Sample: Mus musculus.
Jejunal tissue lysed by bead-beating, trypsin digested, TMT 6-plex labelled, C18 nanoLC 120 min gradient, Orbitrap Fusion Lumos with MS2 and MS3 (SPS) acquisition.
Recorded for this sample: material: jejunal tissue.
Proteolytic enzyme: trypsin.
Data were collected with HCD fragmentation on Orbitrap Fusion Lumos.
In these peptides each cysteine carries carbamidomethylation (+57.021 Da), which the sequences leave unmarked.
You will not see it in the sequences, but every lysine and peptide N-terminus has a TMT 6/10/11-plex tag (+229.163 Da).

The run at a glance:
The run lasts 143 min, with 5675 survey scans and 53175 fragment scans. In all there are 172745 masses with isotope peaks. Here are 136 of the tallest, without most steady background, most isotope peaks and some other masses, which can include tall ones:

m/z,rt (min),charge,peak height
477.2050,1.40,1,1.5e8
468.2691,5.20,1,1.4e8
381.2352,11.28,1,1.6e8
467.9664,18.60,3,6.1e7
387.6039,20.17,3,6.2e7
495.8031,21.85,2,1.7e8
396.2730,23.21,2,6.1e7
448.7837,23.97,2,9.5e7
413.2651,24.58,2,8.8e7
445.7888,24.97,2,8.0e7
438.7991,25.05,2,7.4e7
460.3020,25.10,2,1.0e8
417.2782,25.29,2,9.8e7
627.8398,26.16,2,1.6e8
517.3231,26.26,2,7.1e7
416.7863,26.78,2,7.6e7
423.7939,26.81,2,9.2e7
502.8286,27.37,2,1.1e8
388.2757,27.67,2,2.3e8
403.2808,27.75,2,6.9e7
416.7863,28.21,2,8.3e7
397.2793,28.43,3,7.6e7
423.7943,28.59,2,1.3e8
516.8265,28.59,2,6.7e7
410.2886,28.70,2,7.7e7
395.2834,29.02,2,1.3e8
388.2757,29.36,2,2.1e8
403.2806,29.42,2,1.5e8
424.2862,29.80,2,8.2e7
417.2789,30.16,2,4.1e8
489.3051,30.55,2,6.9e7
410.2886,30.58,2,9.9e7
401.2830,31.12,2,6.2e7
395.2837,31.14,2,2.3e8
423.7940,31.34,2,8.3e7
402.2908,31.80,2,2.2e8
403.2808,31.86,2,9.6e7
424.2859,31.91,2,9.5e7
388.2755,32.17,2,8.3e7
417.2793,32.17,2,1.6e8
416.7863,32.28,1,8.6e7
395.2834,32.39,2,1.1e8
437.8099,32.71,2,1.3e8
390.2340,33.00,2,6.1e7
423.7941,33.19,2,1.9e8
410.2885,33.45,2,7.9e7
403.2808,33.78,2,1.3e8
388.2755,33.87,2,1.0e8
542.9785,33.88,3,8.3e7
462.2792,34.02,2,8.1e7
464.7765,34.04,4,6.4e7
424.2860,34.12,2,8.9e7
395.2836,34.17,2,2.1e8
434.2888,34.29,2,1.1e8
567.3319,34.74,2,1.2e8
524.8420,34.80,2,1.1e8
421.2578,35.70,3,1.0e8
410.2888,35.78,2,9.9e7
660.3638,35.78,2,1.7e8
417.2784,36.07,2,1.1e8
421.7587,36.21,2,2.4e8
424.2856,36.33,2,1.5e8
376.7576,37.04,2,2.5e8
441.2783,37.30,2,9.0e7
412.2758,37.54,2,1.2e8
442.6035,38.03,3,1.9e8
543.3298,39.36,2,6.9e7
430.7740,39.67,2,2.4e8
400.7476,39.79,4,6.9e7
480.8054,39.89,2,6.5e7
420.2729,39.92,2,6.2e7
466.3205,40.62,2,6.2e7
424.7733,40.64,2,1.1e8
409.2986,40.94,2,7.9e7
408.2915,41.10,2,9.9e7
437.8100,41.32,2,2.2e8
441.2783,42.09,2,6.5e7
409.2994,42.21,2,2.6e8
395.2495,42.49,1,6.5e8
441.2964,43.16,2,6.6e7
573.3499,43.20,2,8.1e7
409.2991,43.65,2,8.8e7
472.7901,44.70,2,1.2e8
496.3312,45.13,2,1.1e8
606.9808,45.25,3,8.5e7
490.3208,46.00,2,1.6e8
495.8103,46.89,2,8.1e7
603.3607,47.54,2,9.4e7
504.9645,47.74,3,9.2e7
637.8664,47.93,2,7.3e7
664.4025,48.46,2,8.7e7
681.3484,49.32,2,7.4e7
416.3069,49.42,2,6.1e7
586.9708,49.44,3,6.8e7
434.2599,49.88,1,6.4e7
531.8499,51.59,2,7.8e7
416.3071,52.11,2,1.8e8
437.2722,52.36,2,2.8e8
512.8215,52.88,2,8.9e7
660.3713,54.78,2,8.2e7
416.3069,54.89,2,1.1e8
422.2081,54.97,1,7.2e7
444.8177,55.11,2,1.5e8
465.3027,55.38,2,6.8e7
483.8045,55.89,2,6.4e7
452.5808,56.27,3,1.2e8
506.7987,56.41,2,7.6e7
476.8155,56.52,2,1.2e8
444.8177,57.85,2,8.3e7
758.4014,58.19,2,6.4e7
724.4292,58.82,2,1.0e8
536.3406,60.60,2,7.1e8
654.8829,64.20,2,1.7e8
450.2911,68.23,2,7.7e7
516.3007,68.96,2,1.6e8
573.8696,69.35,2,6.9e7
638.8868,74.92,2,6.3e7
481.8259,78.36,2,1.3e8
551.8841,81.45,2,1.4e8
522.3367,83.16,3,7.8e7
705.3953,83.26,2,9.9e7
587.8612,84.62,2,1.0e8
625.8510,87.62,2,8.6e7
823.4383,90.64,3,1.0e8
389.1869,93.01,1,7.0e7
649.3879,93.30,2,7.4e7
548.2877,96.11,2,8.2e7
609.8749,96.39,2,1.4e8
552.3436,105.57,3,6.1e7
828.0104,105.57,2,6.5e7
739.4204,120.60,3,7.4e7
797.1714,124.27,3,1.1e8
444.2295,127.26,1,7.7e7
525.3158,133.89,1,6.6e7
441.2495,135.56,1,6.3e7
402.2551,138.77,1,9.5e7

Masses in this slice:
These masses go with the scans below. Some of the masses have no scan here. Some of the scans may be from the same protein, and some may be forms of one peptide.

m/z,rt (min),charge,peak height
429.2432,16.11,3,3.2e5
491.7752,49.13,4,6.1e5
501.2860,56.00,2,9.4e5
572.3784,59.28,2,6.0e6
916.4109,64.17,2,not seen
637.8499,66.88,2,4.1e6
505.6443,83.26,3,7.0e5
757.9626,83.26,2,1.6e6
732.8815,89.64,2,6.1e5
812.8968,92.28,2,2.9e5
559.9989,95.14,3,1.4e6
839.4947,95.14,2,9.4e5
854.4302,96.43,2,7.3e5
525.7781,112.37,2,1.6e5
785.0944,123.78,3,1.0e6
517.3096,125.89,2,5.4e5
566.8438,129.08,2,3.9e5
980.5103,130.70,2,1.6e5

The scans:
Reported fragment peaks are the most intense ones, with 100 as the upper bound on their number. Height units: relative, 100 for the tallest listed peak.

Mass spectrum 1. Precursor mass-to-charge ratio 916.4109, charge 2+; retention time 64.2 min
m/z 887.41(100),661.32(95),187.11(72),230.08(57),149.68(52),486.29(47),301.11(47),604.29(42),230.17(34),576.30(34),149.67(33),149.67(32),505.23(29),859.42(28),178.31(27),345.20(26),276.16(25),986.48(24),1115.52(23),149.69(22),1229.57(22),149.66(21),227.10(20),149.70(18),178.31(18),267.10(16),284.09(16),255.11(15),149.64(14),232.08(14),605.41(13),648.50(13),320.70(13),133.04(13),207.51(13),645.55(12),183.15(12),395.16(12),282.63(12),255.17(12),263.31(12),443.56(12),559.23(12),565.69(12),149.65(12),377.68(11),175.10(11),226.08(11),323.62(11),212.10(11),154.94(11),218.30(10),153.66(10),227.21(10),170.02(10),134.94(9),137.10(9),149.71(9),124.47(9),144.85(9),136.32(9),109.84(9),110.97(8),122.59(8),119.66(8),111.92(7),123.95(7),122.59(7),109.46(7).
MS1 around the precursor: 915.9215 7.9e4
Explained peaks: 187.11 is y2 +PA, 345.20 is b1 +D, 505.23 is b2 +C, 604.29 is b3 +V, 661.32 is b4 +G, 887.41 is b6 +PE, 986.48 is b7 +V, 1115.52 is b8 +E, 1229.57 is b9 +N, 576.30 is a3, 859.42 is a6, 133.04 is Imm-C(cam), 230.17 is intact tag
Candidate peptides:
  DCVGPEVENACANPA, very strong
Source protein: Phosphoglycerate kinase 1 (Pgk1, P09411)

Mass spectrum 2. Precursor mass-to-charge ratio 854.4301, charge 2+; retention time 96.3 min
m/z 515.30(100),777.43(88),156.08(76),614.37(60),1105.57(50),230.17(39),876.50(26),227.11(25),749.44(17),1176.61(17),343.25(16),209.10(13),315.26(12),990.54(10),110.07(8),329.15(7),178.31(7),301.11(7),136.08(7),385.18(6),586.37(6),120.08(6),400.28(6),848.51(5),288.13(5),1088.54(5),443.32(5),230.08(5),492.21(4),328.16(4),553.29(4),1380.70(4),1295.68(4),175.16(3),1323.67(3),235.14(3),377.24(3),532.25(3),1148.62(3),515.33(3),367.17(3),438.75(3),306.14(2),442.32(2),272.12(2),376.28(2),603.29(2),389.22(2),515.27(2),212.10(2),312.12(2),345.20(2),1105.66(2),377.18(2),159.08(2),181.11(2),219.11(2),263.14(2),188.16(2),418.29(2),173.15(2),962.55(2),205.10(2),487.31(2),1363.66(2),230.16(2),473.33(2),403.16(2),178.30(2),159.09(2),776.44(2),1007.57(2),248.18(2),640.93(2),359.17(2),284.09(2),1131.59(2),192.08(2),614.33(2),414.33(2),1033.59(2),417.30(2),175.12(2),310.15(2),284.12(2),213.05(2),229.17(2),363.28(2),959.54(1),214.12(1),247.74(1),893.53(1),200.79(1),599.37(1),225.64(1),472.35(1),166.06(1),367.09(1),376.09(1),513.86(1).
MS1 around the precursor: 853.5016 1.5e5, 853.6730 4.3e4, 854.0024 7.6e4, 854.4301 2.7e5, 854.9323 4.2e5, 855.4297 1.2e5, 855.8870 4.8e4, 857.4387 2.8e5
Explained peaks: 156.08 is y1 +H, 227.11 is y2 +A, 328.16 is y3 +T, 385.18 is y4 +G, 532.25 is y5 +F, 603.29 is y6 +A, 343.25 is b1 +L, 400.28 is b2 +G, 515.30 is b3 +D, 614.37 is b4 +V, 777.43 is b5 +Y, 876.50 is b6 +V, 990.54 is b7 +N, 1105.57 is b8 +D, 1176.61 is b9 +A, 1323.67 is b10 +F, 1380.70 is b11 +G, 209.10 is y2-H2O, 310.15 is y3-H2O, 367.17 is y4-H2O, 1088.54 is b8-NH3, 1363.66 is b11-NH3, 315.26 is a1, 487.31 is a3, 586.37 is a4, 749.44 is a5, 848.51 is a6, 962.55 is a7, 1148.62 is a9, 1295.68 is a10, 159.08 is int(GT), 205.10 is int(FG), 214.12 is int(VN), 219.11 is int(AF), 230.08 is int(ND), 235.14 is int(VY-CO), 263.14 is int(VY), 272.12 is int(GDV), 288.13 is int(FGT-H2O), 301.11 is int(NDA), 306.14 is int(FGT), 329.15 is int(VND), 377.18 is int(YVN), 492.21 is int(YVND), 110.07 is Imm-H, 120.08 is Imm-F, 136.08 is Imm-Y, 230.17 is intact tag
Candidate peptides:
  LGDVYVNDAFGTAH, very strong
Source protein: Phosphoglycerate kinase 1 (Pgk1, P09411) (or a close relative)

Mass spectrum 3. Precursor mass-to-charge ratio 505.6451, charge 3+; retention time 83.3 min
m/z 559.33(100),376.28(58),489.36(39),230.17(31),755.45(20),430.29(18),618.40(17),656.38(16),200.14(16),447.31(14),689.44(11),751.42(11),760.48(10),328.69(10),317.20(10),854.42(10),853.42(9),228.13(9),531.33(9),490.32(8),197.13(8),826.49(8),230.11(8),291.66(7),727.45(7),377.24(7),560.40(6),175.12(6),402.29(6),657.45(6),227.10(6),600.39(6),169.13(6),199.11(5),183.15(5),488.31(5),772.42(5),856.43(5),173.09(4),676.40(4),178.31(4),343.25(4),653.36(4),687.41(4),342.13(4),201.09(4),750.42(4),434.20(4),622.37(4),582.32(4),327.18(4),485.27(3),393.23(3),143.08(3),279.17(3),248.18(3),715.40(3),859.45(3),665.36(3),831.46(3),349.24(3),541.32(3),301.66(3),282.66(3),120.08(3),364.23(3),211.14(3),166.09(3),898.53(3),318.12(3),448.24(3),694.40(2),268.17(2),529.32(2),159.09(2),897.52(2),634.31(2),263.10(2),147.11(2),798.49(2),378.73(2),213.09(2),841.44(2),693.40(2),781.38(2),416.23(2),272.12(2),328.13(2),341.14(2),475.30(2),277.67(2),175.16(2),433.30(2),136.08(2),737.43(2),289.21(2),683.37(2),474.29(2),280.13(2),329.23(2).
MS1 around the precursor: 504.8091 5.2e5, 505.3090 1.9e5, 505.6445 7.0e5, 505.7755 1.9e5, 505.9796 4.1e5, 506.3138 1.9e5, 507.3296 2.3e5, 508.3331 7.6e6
Explained peaks: 376.28 is y1 +K, 489.36 is y2 +L, 618.40 is y3 +E, 689.44 is y4 +A, 760.48 is y5 +A, 317.20 is b1 +S, 430.29 is b2 +L, 559.33 is b3 +E, 656.38 is b4 +P, 755.45 is b5 +V, 826.49 is b6 +A, 897.52 is b7 +A, 600.39 is y3-H2O, 541.32 is b3-H2O, 737.43 is b5-H2O, 289.21 is a1, 402.29 is a2, 531.33 is a3, 727.45 is a5, 798.49 is a6, 143.08 is int(AA), 169.13 is int(PV-CO), 173.09 is int(AE-CO), 197.13 is int(PV), 199.11 is int(EP-CO), 201.09 is int(AE), 227.10 is int(EP), 268.17 is int(PVA), 272.12 is int(AAE), 230.17 is intact tag, 898.53 is b7 M+1
Candidate peptides:
  SLEPVAAELK, very strong
Source protein: Phosphoglycerate kinase 1 (Pgk1, P09411)

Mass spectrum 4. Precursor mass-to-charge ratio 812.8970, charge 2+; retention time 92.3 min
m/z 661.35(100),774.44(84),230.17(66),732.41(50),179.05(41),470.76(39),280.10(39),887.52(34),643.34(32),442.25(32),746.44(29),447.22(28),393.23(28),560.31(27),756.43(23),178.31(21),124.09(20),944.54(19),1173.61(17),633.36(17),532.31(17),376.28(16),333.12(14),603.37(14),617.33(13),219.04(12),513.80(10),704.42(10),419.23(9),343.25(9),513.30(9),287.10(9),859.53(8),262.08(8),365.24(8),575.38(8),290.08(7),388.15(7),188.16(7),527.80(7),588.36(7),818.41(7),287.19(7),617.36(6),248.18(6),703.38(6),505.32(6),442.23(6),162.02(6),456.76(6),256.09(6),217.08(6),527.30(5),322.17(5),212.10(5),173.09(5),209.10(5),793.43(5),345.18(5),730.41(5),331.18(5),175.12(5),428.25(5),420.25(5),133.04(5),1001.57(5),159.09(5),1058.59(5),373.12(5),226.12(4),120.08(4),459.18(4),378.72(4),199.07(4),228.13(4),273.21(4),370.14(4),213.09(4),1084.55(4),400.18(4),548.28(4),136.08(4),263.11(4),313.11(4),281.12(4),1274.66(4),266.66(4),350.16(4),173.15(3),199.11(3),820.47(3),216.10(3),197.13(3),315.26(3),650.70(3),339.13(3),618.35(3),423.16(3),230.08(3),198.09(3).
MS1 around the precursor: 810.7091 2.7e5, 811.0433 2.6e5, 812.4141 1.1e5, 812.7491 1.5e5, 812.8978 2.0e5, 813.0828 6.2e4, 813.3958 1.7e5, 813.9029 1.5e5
Explained peaks: 179.05 is y1 +C, 280.10 is y2 +T, 287.19 is b1 +G, 447.22 is b2 +C, 560.31 is b3 +I, 661.35 is b4 +T, 774.44 is b5 +I, 887.52 is b6 +I, 944.54 is b7 +G, 1001.57 is b8 +G, 1058.59 is b9 +G, 1173.61 is b10 +D, 1274.66 is b11 +T, 262.08 is y2-H2O, 333.12 is y3-H2O, 643.34 is b4-H2O, 756.43 is b5-H2O, 419.23 is a2, 532.31 is a3, 633.36 is a4, 746.44 is a5, 859.53 is a6, 173.09 is int(TA), 199.07 is int(DT-H2O), 217.08 is int(DT), 228.13 is int(IGG), 230.08 is int(GGD), 287.10 is int(GGGD), 133.04 is Imm-C(cam), 230.17 is intact tag
Candidate peptides:
  GCITIIGGGDTATC, very strong
Source protein: Phosphoglycerate kinase 1 (Pgk1, P09411)

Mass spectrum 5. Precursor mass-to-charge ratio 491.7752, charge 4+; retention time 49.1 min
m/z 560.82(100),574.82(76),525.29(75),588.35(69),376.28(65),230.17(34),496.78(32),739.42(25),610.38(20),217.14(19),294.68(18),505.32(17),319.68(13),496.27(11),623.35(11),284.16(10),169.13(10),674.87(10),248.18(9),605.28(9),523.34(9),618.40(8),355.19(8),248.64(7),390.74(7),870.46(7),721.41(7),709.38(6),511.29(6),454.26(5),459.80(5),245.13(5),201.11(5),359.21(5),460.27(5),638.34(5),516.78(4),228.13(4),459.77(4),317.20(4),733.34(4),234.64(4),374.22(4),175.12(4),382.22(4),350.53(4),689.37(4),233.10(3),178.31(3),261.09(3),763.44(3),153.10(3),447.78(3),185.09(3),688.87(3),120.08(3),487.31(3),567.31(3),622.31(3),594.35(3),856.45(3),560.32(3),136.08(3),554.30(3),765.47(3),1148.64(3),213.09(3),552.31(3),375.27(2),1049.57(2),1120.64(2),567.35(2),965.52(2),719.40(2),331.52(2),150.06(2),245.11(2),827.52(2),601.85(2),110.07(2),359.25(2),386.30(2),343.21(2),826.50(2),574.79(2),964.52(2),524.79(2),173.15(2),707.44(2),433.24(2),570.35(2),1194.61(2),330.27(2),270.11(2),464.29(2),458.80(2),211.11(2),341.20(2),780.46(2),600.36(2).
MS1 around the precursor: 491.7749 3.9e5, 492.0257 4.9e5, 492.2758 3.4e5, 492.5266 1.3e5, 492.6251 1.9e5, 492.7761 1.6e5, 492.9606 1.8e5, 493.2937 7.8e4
Explained peaks: 376.28 is y1 +K, 588.35 is y3 +PD, 294.68 is y3++, 719.40 is y4 +M, 317.20 is b1 +S, 454.26 is b2 +H, 567.35 is b3 +L, 780.46 is b5 +GR, 390.74 is b5++, 496.78 is b7++ +PD, 331.52 is b7+++, 1049.57 is b8 +G, 525.29 is b8++, 350.53 is b8+++, 1148.64 is b9 +V, 574.82 is b9++, 623.35 is b10++ +P, 688.87 is b11++ +M, 359.25 is y1-NH3, 570.35 is y3-H2O, 763.44 is b5-NH3, 382.22 is b5-NH3++, 516.78 is b8-NH3++, 1120.64 is a9, 185.09 is int(PD-CO), 213.09 is int(PD), 270.11 is int(PDG), 110.07 is Imm-H, 230.17 is intact tag, 689.37 is b11++ M+1
Candidate peptides:
  SHLGRPDGVPMPDK, very strong
Source protein: Phosphoglycerate kinase 1 (Pgk1, P09411)

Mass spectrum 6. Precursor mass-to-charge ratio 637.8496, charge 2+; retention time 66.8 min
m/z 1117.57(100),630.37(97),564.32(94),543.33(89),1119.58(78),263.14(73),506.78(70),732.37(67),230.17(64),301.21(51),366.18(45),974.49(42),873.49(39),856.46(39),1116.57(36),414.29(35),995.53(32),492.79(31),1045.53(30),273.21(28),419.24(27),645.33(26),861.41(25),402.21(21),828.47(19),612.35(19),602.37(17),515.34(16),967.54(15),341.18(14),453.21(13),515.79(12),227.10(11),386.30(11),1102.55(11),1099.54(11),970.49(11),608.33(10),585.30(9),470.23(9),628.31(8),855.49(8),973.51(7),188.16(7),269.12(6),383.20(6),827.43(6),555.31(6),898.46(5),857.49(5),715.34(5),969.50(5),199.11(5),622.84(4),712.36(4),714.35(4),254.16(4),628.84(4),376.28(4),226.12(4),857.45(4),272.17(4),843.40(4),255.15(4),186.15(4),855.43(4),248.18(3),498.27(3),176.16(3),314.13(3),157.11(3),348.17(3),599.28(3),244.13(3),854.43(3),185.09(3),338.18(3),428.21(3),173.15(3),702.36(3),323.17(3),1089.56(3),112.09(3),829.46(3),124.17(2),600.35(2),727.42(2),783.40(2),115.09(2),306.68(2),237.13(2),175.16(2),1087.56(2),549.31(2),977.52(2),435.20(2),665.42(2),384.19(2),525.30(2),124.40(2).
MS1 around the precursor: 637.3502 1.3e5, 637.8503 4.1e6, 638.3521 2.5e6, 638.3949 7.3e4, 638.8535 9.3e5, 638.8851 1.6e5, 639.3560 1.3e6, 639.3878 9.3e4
Explained peaks: 263.14 is y2 +PF, 419.24 is y3 +R, 645.33 is y5 +PE, 323.17 is y5++, 732.37 is y6 +S, 861.41 is y7 +E, 974.49 is y8 +L, 301.21 is b1 +A, 414.29 is b2 +L, 543.33 is b3 +E, 630.37 is b4 +S, 727.42 is b5 +P, 856.46 is b6 +E, 506.78 is b7++ +R, 555.31 is b8++ +P, 402.21 is y3-NH3, 628.31 is y5-NH3, 714.35 is y6-H2O, 715.34 is y6-NH3, 843.40 is y7-H2O, 612.35 is b4-H2O, 995.53 is b7-NH3, 273.21 is a1, 386.30 is a2, 515.34 is a3, 602.37 is a4, 828.47 is a6, 628.84 is p-H2O++, 185.09 is int(SP), 199.11 is int(PE-CO), 227.10 is int(PE), 254.16 is int(RP), 314.13 is int(ESP), 383.20 is int(PER), 470.23 is int(SPER), 112.09 is Imm-R-NH3, 230.17 is intact tag
Candidate peptides:
  ALESPERPF, very strong
Source protein: Phosphoglycerate kinase 1 (Pgk1, P09411)

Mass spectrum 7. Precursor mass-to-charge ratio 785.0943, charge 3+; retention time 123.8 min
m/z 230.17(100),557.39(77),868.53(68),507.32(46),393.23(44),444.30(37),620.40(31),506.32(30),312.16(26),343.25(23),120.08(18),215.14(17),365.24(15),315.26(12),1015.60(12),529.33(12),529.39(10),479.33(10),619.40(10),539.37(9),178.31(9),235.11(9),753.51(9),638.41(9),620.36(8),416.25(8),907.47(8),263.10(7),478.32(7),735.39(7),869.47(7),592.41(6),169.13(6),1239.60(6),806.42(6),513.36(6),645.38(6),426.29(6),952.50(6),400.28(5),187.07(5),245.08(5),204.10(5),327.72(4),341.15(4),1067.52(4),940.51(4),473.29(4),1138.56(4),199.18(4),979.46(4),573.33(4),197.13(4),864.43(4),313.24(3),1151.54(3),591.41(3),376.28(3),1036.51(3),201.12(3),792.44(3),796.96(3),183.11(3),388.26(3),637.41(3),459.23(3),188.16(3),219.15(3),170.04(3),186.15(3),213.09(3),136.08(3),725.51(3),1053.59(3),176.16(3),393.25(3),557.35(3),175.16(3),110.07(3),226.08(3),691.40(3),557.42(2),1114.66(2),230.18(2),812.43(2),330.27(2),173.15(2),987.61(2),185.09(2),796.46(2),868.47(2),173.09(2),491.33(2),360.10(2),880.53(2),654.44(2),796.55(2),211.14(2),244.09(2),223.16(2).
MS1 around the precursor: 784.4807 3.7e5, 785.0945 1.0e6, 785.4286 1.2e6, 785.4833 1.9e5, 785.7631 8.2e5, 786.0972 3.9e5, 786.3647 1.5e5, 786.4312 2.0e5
Explained peaks: 204.10 is y2 +NA, 952.50 is y6, 1067.52 is y7 +D, 1138.56 is y8 +A, 1239.60 is y9 +T, 343.25 is b1 +I, 444.30 is b2 +T, 557.39 is b3 +L, 654.44 is b4 +P, 753.51 is b5 +V, 868.53 is b6 +D, 1015.60 is b7 +F, 1114.66 is b8 +V, 187.07 is y2-NH3, 426.29 is b2-H2O, 539.37 is b3-H2O, 315.26 is a1, 529.39 is a3, 725.51 is a5, 987.61 is a7, 312.16 is int(PVD), 459.23 is int(PVDF), 620.36 is int(DKF), 645.38 is int(TADK), 691.40 is int(ADKF), 735.39 is int(DKFD), 120.08 is Imm-F, 230.17 is intact tag
Candidate peptides:
  ITLPVDFVTADKFDENA, very strong
Source protein: Phosphoglycerate kinase 1 (Pgk1, P09411)

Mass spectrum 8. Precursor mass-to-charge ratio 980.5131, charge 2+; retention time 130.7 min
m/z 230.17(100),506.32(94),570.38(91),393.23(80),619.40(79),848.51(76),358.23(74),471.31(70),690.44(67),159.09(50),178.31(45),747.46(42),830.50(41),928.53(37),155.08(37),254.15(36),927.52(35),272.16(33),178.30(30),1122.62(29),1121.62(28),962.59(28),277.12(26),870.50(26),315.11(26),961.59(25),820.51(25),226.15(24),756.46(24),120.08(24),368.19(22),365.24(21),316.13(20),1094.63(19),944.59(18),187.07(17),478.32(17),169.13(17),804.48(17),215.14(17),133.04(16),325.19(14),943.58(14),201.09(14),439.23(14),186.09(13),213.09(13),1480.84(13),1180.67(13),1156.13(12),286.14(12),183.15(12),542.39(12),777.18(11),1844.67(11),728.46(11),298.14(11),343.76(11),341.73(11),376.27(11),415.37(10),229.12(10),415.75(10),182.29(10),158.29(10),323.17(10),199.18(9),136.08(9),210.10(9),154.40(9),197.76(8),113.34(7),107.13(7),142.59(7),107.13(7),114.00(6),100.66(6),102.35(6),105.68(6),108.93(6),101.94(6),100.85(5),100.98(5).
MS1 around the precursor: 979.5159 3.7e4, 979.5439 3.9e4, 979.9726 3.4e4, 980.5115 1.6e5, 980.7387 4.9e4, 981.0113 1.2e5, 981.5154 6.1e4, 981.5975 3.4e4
Explained peaks: 358.23 is b1 +Q, 471.31 is b2 +I, 570.38 is b3 +V, 756.46 is b4 +W, 870.50 is b5 +N, 927.52 is b6 +G, 1180.67 is b9 +PVG, 201.09 is y2-H2O, 542.39 is a3, 728.46 is a4, 254.15 is int(GPV), 368.19 is int(NGPV), 120.08 is Imm-F, 159.09 is Imm-W, 230.17 is intact tag, 928.53 is b6 M+1
Candidate peptides:
  QIVWNGPVGVFEWEA, very strong
Source protein: Phosphoglycerate kinase 1 (Pgk1, P09411)

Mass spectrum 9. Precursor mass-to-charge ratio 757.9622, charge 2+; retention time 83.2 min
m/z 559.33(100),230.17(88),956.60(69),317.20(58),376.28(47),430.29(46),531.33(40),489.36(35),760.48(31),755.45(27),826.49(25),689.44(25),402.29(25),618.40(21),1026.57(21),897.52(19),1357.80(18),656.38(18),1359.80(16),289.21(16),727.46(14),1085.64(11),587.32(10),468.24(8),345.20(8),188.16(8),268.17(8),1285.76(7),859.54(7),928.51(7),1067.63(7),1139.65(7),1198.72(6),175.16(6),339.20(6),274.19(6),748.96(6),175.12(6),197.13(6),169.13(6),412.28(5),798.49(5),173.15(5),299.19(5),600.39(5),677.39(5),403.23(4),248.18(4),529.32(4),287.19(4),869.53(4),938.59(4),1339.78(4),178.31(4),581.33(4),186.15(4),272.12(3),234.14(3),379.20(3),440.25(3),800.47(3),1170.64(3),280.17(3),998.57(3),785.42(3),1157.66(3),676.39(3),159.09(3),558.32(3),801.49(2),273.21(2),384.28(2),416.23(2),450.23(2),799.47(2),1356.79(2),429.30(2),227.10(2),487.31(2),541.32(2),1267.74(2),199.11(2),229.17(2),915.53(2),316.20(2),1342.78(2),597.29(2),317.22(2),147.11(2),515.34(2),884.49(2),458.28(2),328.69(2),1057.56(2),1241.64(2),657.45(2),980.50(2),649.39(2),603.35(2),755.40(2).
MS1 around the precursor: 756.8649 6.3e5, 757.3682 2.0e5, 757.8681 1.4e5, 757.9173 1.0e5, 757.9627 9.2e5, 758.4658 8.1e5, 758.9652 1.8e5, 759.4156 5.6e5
Same neutral mass as scan 3, in a different charge state and at about the same time. Shared peaks include scan 3's b5, b6, b7, y1, y2, y3, y4 and y5.
Explained peaks: 376.28 is y1 +K, 489.36 is y2 +L, 618.40 is y3 +E, 689.44 is y4 +A, 760.48 is y5 +A, 859.54 is y6 +V, 956.60 is y7 +P, 1085.64 is y8 +E, 1198.72 is y9 +L, 317.20 is b1 +S, 430.29 is b2 +L, 559.33 is b3 +E, 656.38 is b4 +P, 755.45 is b5 +V, 826.49 is b6 +A, 897.52 is b7 +A, 1026.57 is b8 +E, 1139.65 is b9 +L, 600.39 is y3-H2O, 938.59 is y7-H2O, 1067.63 is y8-H2O, 412.28 is b2-H2O, 541.32 is b3-H2O, 289.21 is a1, 402.29 is a2, 531.33 is a3, 727.46 is a5, 798.49 is a6, 869.53 is a7, 998.57 is a8, 748.96 is p-H2O++, 169.13 is int(PV-CO), 197.13 is int(PV), 199.11 is int(EP-CO), 227.10 is int(EP), 268.17 is int(PVA), 272.12 is int(AAE), 339.20 is int(PVAA), 468.24 is int(PVAAE), 581.33 is int(PVAAEL), 230.17 is intact tag
Candidate peptides:
  SLEPVAAELK, very strong
Source protein: Phosphoglycerate kinase 1 (Pgk1, P09411)

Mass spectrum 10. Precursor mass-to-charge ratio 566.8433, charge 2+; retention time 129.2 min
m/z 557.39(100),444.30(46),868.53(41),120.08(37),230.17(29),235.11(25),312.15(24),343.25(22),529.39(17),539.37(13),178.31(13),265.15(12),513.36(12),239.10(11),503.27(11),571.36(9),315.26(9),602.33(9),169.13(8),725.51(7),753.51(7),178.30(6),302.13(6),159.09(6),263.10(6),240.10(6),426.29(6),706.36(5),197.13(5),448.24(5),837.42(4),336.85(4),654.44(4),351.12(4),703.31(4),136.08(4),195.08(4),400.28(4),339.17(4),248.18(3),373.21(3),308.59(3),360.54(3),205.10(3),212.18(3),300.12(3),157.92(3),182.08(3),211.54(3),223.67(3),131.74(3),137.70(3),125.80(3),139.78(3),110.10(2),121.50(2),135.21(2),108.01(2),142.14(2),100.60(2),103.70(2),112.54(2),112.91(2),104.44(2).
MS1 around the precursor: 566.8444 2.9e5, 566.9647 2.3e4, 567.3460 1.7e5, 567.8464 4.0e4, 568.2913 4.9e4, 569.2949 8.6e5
Against scan 7, this peptide measures about 1220.59 Da lighter. Shared peaks include scan 7's b1, b2, b3, b4, b5 and b6.
Explained peaks: 265.15 is y2 +FV, 343.25 is b1 +I, 444.30 is b2 +T, 557.39 is b3 +L, 654.44 is b4 +P, 753.51 is b5 +V, 868.53 is b6 +D, 426.29 is b2-H2O, 539.37 is b3-H2O, 315.26 is a1, 529.39 is a3, 725.51 is a5, 169.13 is int(PV-CO), 197.13 is int(PV), 235.11 is int(DF-CO), 263.10 is int(DF), 312.15 is int(PVD), 120.08 is Imm-F, 230.17 is intact tag
Candidate peptides:
  ITLPVDFV, very strong
Source protein: Phosphoglycerate kinase 1 (Pgk1, P09411)

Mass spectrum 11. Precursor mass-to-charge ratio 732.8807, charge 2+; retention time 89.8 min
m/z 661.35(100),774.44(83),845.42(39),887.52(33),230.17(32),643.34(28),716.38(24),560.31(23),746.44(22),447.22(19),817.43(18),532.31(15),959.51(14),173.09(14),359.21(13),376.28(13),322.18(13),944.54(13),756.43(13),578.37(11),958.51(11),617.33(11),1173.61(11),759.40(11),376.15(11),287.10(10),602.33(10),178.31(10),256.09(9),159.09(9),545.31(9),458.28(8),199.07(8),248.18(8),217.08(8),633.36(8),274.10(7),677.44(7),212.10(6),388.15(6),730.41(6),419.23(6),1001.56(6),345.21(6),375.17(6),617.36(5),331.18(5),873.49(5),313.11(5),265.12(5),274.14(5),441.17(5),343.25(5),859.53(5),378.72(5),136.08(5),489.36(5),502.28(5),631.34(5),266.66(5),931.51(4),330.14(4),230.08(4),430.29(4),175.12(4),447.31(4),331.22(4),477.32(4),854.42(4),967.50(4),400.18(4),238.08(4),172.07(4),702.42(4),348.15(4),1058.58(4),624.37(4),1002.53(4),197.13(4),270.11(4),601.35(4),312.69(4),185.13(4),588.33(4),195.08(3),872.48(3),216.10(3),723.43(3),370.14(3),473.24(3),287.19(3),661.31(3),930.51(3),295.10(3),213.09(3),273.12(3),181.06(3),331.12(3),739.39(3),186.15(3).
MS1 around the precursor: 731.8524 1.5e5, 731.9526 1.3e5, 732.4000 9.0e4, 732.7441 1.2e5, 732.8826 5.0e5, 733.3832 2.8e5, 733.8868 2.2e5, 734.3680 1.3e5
Against scan 4, this peptide measures about 160.03 Da lighter. Shared peaks include scan 4's b3, b4, b5, b6, b7, b8, b9 and b10.
Explained peaks: 287.19 is b1 +G, 447.22 is b2 +C, 560.31 is b3 +I, 661.35 is b4 +T, 774.44 is b5 +I, 887.52 is b6 +I, 944.54 is b7 +G, 1001.56 is b8 +G, 1058.58 is b9 +G, 1173.61 is b10 +D, 173.09 is y2-H2O, 274.14 is y3-H2O, 643.34 is b4-H2O, 756.43 is b5-H2O, 419.23 is a2, 532.31 is a3, 633.36 is a4, 746.44 is a5, 859.53 is a6, 172.07 is int(GGG), 230.08 is int(GGD), 256.09 is int(GDT-H2O), 274.10 is int(GDT), 287.10 is int(GGGD), 331.12 is int(GGDT), 230.17 is intact tag
Candidate peptides:
  GCITIIGGGDTAT, very strong
Source protein: Phosphoglycerate kinase 1 (Pgk1, P09411)

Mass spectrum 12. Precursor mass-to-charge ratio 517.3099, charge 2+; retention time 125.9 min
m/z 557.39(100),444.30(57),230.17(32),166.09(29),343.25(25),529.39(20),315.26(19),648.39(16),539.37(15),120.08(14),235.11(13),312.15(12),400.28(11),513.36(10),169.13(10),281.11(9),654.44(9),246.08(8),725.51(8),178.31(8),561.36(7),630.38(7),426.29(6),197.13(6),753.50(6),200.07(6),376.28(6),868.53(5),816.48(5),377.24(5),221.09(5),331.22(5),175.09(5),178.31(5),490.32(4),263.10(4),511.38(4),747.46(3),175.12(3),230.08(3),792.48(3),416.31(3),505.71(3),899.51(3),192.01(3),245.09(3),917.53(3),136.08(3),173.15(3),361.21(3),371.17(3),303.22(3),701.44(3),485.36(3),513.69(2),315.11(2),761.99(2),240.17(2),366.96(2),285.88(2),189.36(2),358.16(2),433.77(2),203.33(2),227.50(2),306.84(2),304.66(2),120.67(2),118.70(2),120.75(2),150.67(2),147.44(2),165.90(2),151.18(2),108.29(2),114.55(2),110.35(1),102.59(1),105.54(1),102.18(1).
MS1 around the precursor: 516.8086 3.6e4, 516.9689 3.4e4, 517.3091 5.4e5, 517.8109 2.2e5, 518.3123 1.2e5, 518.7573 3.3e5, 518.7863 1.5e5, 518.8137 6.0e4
Compared with scan 10, the neutral mass is about 99.07 Da lighter. Shared peaks include that scan's b1, b2, b3, b4, b5 and b6. Shifted by that mass: that scan's y2 to 166.09 (y1 here).
Explained peaks: 166.09 is y1 +F, 281.11 is y2 +D, 343.25 is b1 +I, 444.30 is b2 +T, 557.39 is b3 +L, 654.44 is b4 +P, 753.50 is b5 +V, 868.53 is b6 +D, 263.10 is y2-H2O, 426.29 is b2-H2O, 539.37 is b3-H2O, 315.26 is a1, 416.31 is a2, 529.39 is a3, 725.51 is a5, 169.13 is int(PV-CO), 197.13 is int(PV), 312.15 is int(PVD), 120.08 is Imm-F, 230.17 is intact tag
Candidate peptides:
  ITLPVDF, very strong
Source protein: Phosphoglycerate kinase 1 (Pgk1, P09411) (or a close relative)

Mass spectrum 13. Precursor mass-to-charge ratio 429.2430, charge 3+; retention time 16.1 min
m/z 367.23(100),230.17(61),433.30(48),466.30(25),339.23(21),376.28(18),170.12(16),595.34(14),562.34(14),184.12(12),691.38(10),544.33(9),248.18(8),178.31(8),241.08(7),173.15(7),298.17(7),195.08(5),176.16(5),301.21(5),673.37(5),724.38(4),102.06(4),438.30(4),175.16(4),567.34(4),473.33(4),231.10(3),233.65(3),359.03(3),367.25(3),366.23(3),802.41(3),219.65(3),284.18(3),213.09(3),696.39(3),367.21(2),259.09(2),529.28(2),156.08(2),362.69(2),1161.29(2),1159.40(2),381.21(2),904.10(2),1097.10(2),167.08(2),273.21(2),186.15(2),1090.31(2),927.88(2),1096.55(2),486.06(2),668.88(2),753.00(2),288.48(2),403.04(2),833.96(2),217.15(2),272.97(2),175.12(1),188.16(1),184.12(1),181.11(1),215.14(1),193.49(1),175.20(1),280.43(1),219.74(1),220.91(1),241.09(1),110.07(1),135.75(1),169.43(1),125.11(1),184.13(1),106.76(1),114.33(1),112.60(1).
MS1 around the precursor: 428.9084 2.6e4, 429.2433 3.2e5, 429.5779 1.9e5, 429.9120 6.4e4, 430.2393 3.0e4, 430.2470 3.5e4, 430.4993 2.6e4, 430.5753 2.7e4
Explained peaks: 376.28 is y1 +K, 433.30 is y2 +G, 217.15 is y2++, 562.34 is y3 +E, 691.38 is y4 +E, 367.23 is b1 +H, 184.12 is b1++, 466.30 is b2 +V, 233.65 is b2++, 595.34 is b3 +E, 298.17 is b3++, 724.38 is b4 +E, 362.69 is b4++, 544.33 is y3-H2O, 673.37 is y4-H2O, 802.41 is y5-H2O, 339.23 is a1, 438.30 is a2, 567.34 is a3, 696.39 is a4, 231.10 is int(EE-CO), 241.08 is int(EE-H2O), 259.09 is int(EE), 102.06 is Imm-E, 110.07 is Imm-H, 230.17 is intact tag
Candidate peptides:
  HVEEEGK, very strong
Source protein: Phosphoglycerate kinase 1 (Pgk1, P09411) (or a close relative)

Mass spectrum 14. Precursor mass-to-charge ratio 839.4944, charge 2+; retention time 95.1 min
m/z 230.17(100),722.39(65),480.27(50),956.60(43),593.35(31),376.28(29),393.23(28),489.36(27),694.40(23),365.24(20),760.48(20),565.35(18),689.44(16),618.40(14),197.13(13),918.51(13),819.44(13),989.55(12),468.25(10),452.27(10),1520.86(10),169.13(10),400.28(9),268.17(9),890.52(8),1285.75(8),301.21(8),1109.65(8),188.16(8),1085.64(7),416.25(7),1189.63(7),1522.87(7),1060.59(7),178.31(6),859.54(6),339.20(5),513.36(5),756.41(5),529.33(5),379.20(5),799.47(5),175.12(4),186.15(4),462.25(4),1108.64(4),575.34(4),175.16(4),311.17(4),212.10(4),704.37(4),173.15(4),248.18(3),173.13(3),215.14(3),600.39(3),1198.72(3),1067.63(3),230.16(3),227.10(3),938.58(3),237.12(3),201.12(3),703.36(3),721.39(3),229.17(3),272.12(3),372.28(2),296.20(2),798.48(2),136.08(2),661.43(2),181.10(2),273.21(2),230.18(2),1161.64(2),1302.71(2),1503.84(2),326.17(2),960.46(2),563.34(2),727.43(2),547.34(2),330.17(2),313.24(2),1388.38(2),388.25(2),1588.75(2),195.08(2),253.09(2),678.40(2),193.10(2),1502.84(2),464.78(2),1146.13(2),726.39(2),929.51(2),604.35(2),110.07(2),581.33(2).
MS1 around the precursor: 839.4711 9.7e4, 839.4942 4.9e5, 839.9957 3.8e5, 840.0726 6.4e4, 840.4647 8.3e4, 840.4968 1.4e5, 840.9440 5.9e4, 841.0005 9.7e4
Compared with scan 3, this peptide measures about 163.06 Da heavier. Recurring here: scan 3's y1, y2, y3, y4 and y5. Moved by the same mass: scan 3's b1 to 480.27 (b2 here), b2 to 593.35 (b3 here), b3 to 722.39 (b4 here), b4 to 819.44 (b5 here), b5 to 918.51 (b6 here).
Explained peaks: 376.28 is y1 +K, 489.36 is y2 +L, 618.40 is y3 +E, 689.44 is y4 +A, 760.48 is y5 +A, 859.54 is y6 +V, 956.60 is y7 +P, 1085.64 is y8 +E, 1198.72 is y9 +L, 1285.75 is y10 +S, 393.23 is b1 +Y, 480.27 is b2 +S, 593.35 is b3 +L, 722.39 is b4 +E, 819.44 is b5 +P, 918.51 is b6 +V, 989.55 is b7 +A, 1060.59 is b8 +A, 1189.63 is b9 +E, 1302.71 is b10 +L, 600.39 is y3-H2O, 938.58 is y7-H2O, 1067.63 is y8-H2O, 462.25 is b2-H2O, 575.34 is b3-H2O, 365.24 is a1, 452.27 is a2, 565.35 is a3, 694.40 is a4, 890.52 is a6, 1161.64 is a9, 169.13 is int(PV-CO), 173.13 is int(SL-CO), 197.13 is int(PV), 201.12 is int(SL), 227.10 is int(EP), 268.17 is int(PVA), 272.12 is int(AAE), 326.17 is int(EPV), 330.17 is int(SLE), 339.20 is int(PVAA), 468.25 is int(PVAAE), 581.33 is int(PVAAEL), 136.08 is Imm-Y, 230.17 is intact tag
Candidate peptides:
  YSLEPVAAELK, very strong
Source protein: Phosphoglycerate kinase 1 (Pgk1, P09411)

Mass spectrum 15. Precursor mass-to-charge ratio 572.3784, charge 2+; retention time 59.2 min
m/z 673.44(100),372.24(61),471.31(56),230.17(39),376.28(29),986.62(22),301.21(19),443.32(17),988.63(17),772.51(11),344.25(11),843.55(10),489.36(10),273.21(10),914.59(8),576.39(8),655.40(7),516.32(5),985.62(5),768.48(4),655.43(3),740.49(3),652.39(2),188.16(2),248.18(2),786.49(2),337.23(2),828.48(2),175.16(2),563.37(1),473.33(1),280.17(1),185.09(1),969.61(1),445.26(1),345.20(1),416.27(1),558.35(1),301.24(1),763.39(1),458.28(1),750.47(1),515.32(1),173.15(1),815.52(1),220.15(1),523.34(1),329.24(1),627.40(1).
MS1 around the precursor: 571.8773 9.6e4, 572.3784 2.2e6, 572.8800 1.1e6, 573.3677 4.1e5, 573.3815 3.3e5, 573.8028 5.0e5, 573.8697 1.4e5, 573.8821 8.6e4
Explained peaks: 376.28 is y1 +K, 489.36 is y2 +I, 576.39 is y3 +S, 673.44 is y4 +P, 337.23 is y4++, 772.51 is y5 +V, 843.55 is y6 +A, 301.21 is b1 +A, 372.24 is b2 +A, 471.31 is b3 +V, 655.40 is b5 +PS, 768.48 is b6 +I, 655.43 is y4-H2O, 750.47 is b6-H2O, 273.21 is a1, 344.25 is a2, 443.32 is a3, 627.40 is a5, 740.49 is a6, 563.37 is p-H2O++, 185.09 is int(PS), 230.17 is intact tag
Candidate peptides:
  AAVPSIK, very strong
Source protein: Phosphoglycerate kinase 1 (Pgk1, P09411)

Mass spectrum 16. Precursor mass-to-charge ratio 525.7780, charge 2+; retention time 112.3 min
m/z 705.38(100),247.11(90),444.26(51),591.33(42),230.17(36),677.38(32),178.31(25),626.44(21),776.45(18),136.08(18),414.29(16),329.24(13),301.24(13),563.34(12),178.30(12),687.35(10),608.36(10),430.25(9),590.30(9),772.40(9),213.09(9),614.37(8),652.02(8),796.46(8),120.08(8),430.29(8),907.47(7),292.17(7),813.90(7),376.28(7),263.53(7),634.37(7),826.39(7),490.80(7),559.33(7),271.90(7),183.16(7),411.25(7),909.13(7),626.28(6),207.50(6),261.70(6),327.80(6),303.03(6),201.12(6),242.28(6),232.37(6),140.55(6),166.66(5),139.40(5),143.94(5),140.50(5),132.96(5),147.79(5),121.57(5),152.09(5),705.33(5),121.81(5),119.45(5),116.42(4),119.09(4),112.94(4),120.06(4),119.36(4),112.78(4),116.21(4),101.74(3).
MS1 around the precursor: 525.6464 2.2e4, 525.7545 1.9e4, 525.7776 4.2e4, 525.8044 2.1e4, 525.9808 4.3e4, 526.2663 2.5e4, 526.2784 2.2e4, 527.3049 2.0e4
Explained peaks: 247.11 is y2 +PM, 329.24 is b1 +V, 444.26 is b2 +D, 591.33 is b3 +F, 705.38 is b4 +N, 301.24 is a1, 563.34 is a3, 677.38 is a4, 120.08 is Imm-F, 230.17 is intact tag
Candidate peptides:
  VDFNVPM, strong
Source protein: Phosphoglycerate kinase 1 (Pgk1, P09411) (or a close relative)

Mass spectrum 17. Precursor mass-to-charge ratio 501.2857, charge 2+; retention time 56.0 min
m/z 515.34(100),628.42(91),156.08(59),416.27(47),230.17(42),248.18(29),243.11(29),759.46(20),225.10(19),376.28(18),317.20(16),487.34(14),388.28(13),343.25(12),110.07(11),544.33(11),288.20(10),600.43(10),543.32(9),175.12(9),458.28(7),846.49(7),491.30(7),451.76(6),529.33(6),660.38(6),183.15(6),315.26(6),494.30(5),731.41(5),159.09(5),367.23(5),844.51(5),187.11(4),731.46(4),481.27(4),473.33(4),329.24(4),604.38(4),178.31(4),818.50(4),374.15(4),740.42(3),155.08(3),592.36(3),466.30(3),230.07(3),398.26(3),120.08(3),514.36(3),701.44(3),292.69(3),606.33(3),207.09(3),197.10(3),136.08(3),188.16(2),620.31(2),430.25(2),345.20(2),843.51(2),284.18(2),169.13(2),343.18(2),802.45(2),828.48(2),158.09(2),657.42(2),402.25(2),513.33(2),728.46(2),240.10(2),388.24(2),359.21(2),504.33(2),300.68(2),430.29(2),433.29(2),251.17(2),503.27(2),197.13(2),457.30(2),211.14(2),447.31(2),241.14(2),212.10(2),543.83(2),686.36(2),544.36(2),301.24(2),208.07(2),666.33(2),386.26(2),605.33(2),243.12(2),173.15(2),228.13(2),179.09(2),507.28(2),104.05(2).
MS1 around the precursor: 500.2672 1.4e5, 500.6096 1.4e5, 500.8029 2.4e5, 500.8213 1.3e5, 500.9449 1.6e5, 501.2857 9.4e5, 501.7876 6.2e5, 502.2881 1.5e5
Explained peaks: 156.08 is y1 +H, 243.11 is y2 +S, 374.15 is y3 +M, 343.18 is y6++ +VVL, 317.20 is b1 +S, 416.27 is b2 +V, 515.34 is b3 +V, 628.42 is b4 +L, 759.46 is b5 +M, 846.49 is b6 +S, 225.10 is y2-H2O, 398.26 is b2-H2O, 828.48 is b6-H2O, 388.28 is a2, 487.34 is a3, 600.43 is a4, 818.50 is a6, 104.05 is Imm-M, 110.07 is Imm-H, 230.17 is intact tag
Candidate peptides:
  SVVLMSH, strong
Source protein: Phosphoglycerate kinase 1 (Pgk1, P09411) (or a close relative)

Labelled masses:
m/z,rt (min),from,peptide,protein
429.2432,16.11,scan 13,HVEEEGK,Pgk1 (or a close relative)
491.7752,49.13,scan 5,SHLGRPDGVPMPDK,Pgk1
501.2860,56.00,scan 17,SVVLMSH,Pgk1 (or a close relative)
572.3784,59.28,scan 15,AAVPSIK,Pgk1
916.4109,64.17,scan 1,DCVGPEVENACANPA,Pgk1
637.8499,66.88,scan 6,ALESPERPF,Pgk1
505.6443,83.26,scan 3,SLEPVAAELK,Pgk1
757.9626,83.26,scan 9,SLEPVAAELK,Pgk1
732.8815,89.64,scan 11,GCITIIGGGDTAT,Pgk1
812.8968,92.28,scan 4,GCITIIGGGDTATC,Pgk1
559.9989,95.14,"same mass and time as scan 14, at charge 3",YSLEPVAAELK,Pgk1
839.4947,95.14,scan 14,YSLEPVAAELK,Pgk1
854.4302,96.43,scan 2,LGDVYVNDAFGTAH,Pgk1 (or a close relative)
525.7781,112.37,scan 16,VDFNVPM,Pgk1 (or a close relative)
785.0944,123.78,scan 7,ITLPVDFVTADKFDENA,Pgk1
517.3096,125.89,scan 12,ITLPVDF,Pgk1 (or a close relative)
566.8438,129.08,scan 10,ITLPVDFV,Pgk1
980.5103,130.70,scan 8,QIVWNGPVGVFEWEA,Pgk1

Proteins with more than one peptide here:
- Scans 1, 2, 3, 4, 5, 6, 7, 8, 9, 10, 11, 12, 13, 14, 15, 16 and 17: 16 peptides of Phosphoglycerate kinase 1 (Pgk1, P09411). These scans cover residues 23-29, 42-48, 57-86, 98-112, 125-131, 157-170, 200-208, 280-296, 333-347 and 366-379 of its 417 residues. 5 of the peptides could also come from a close relative.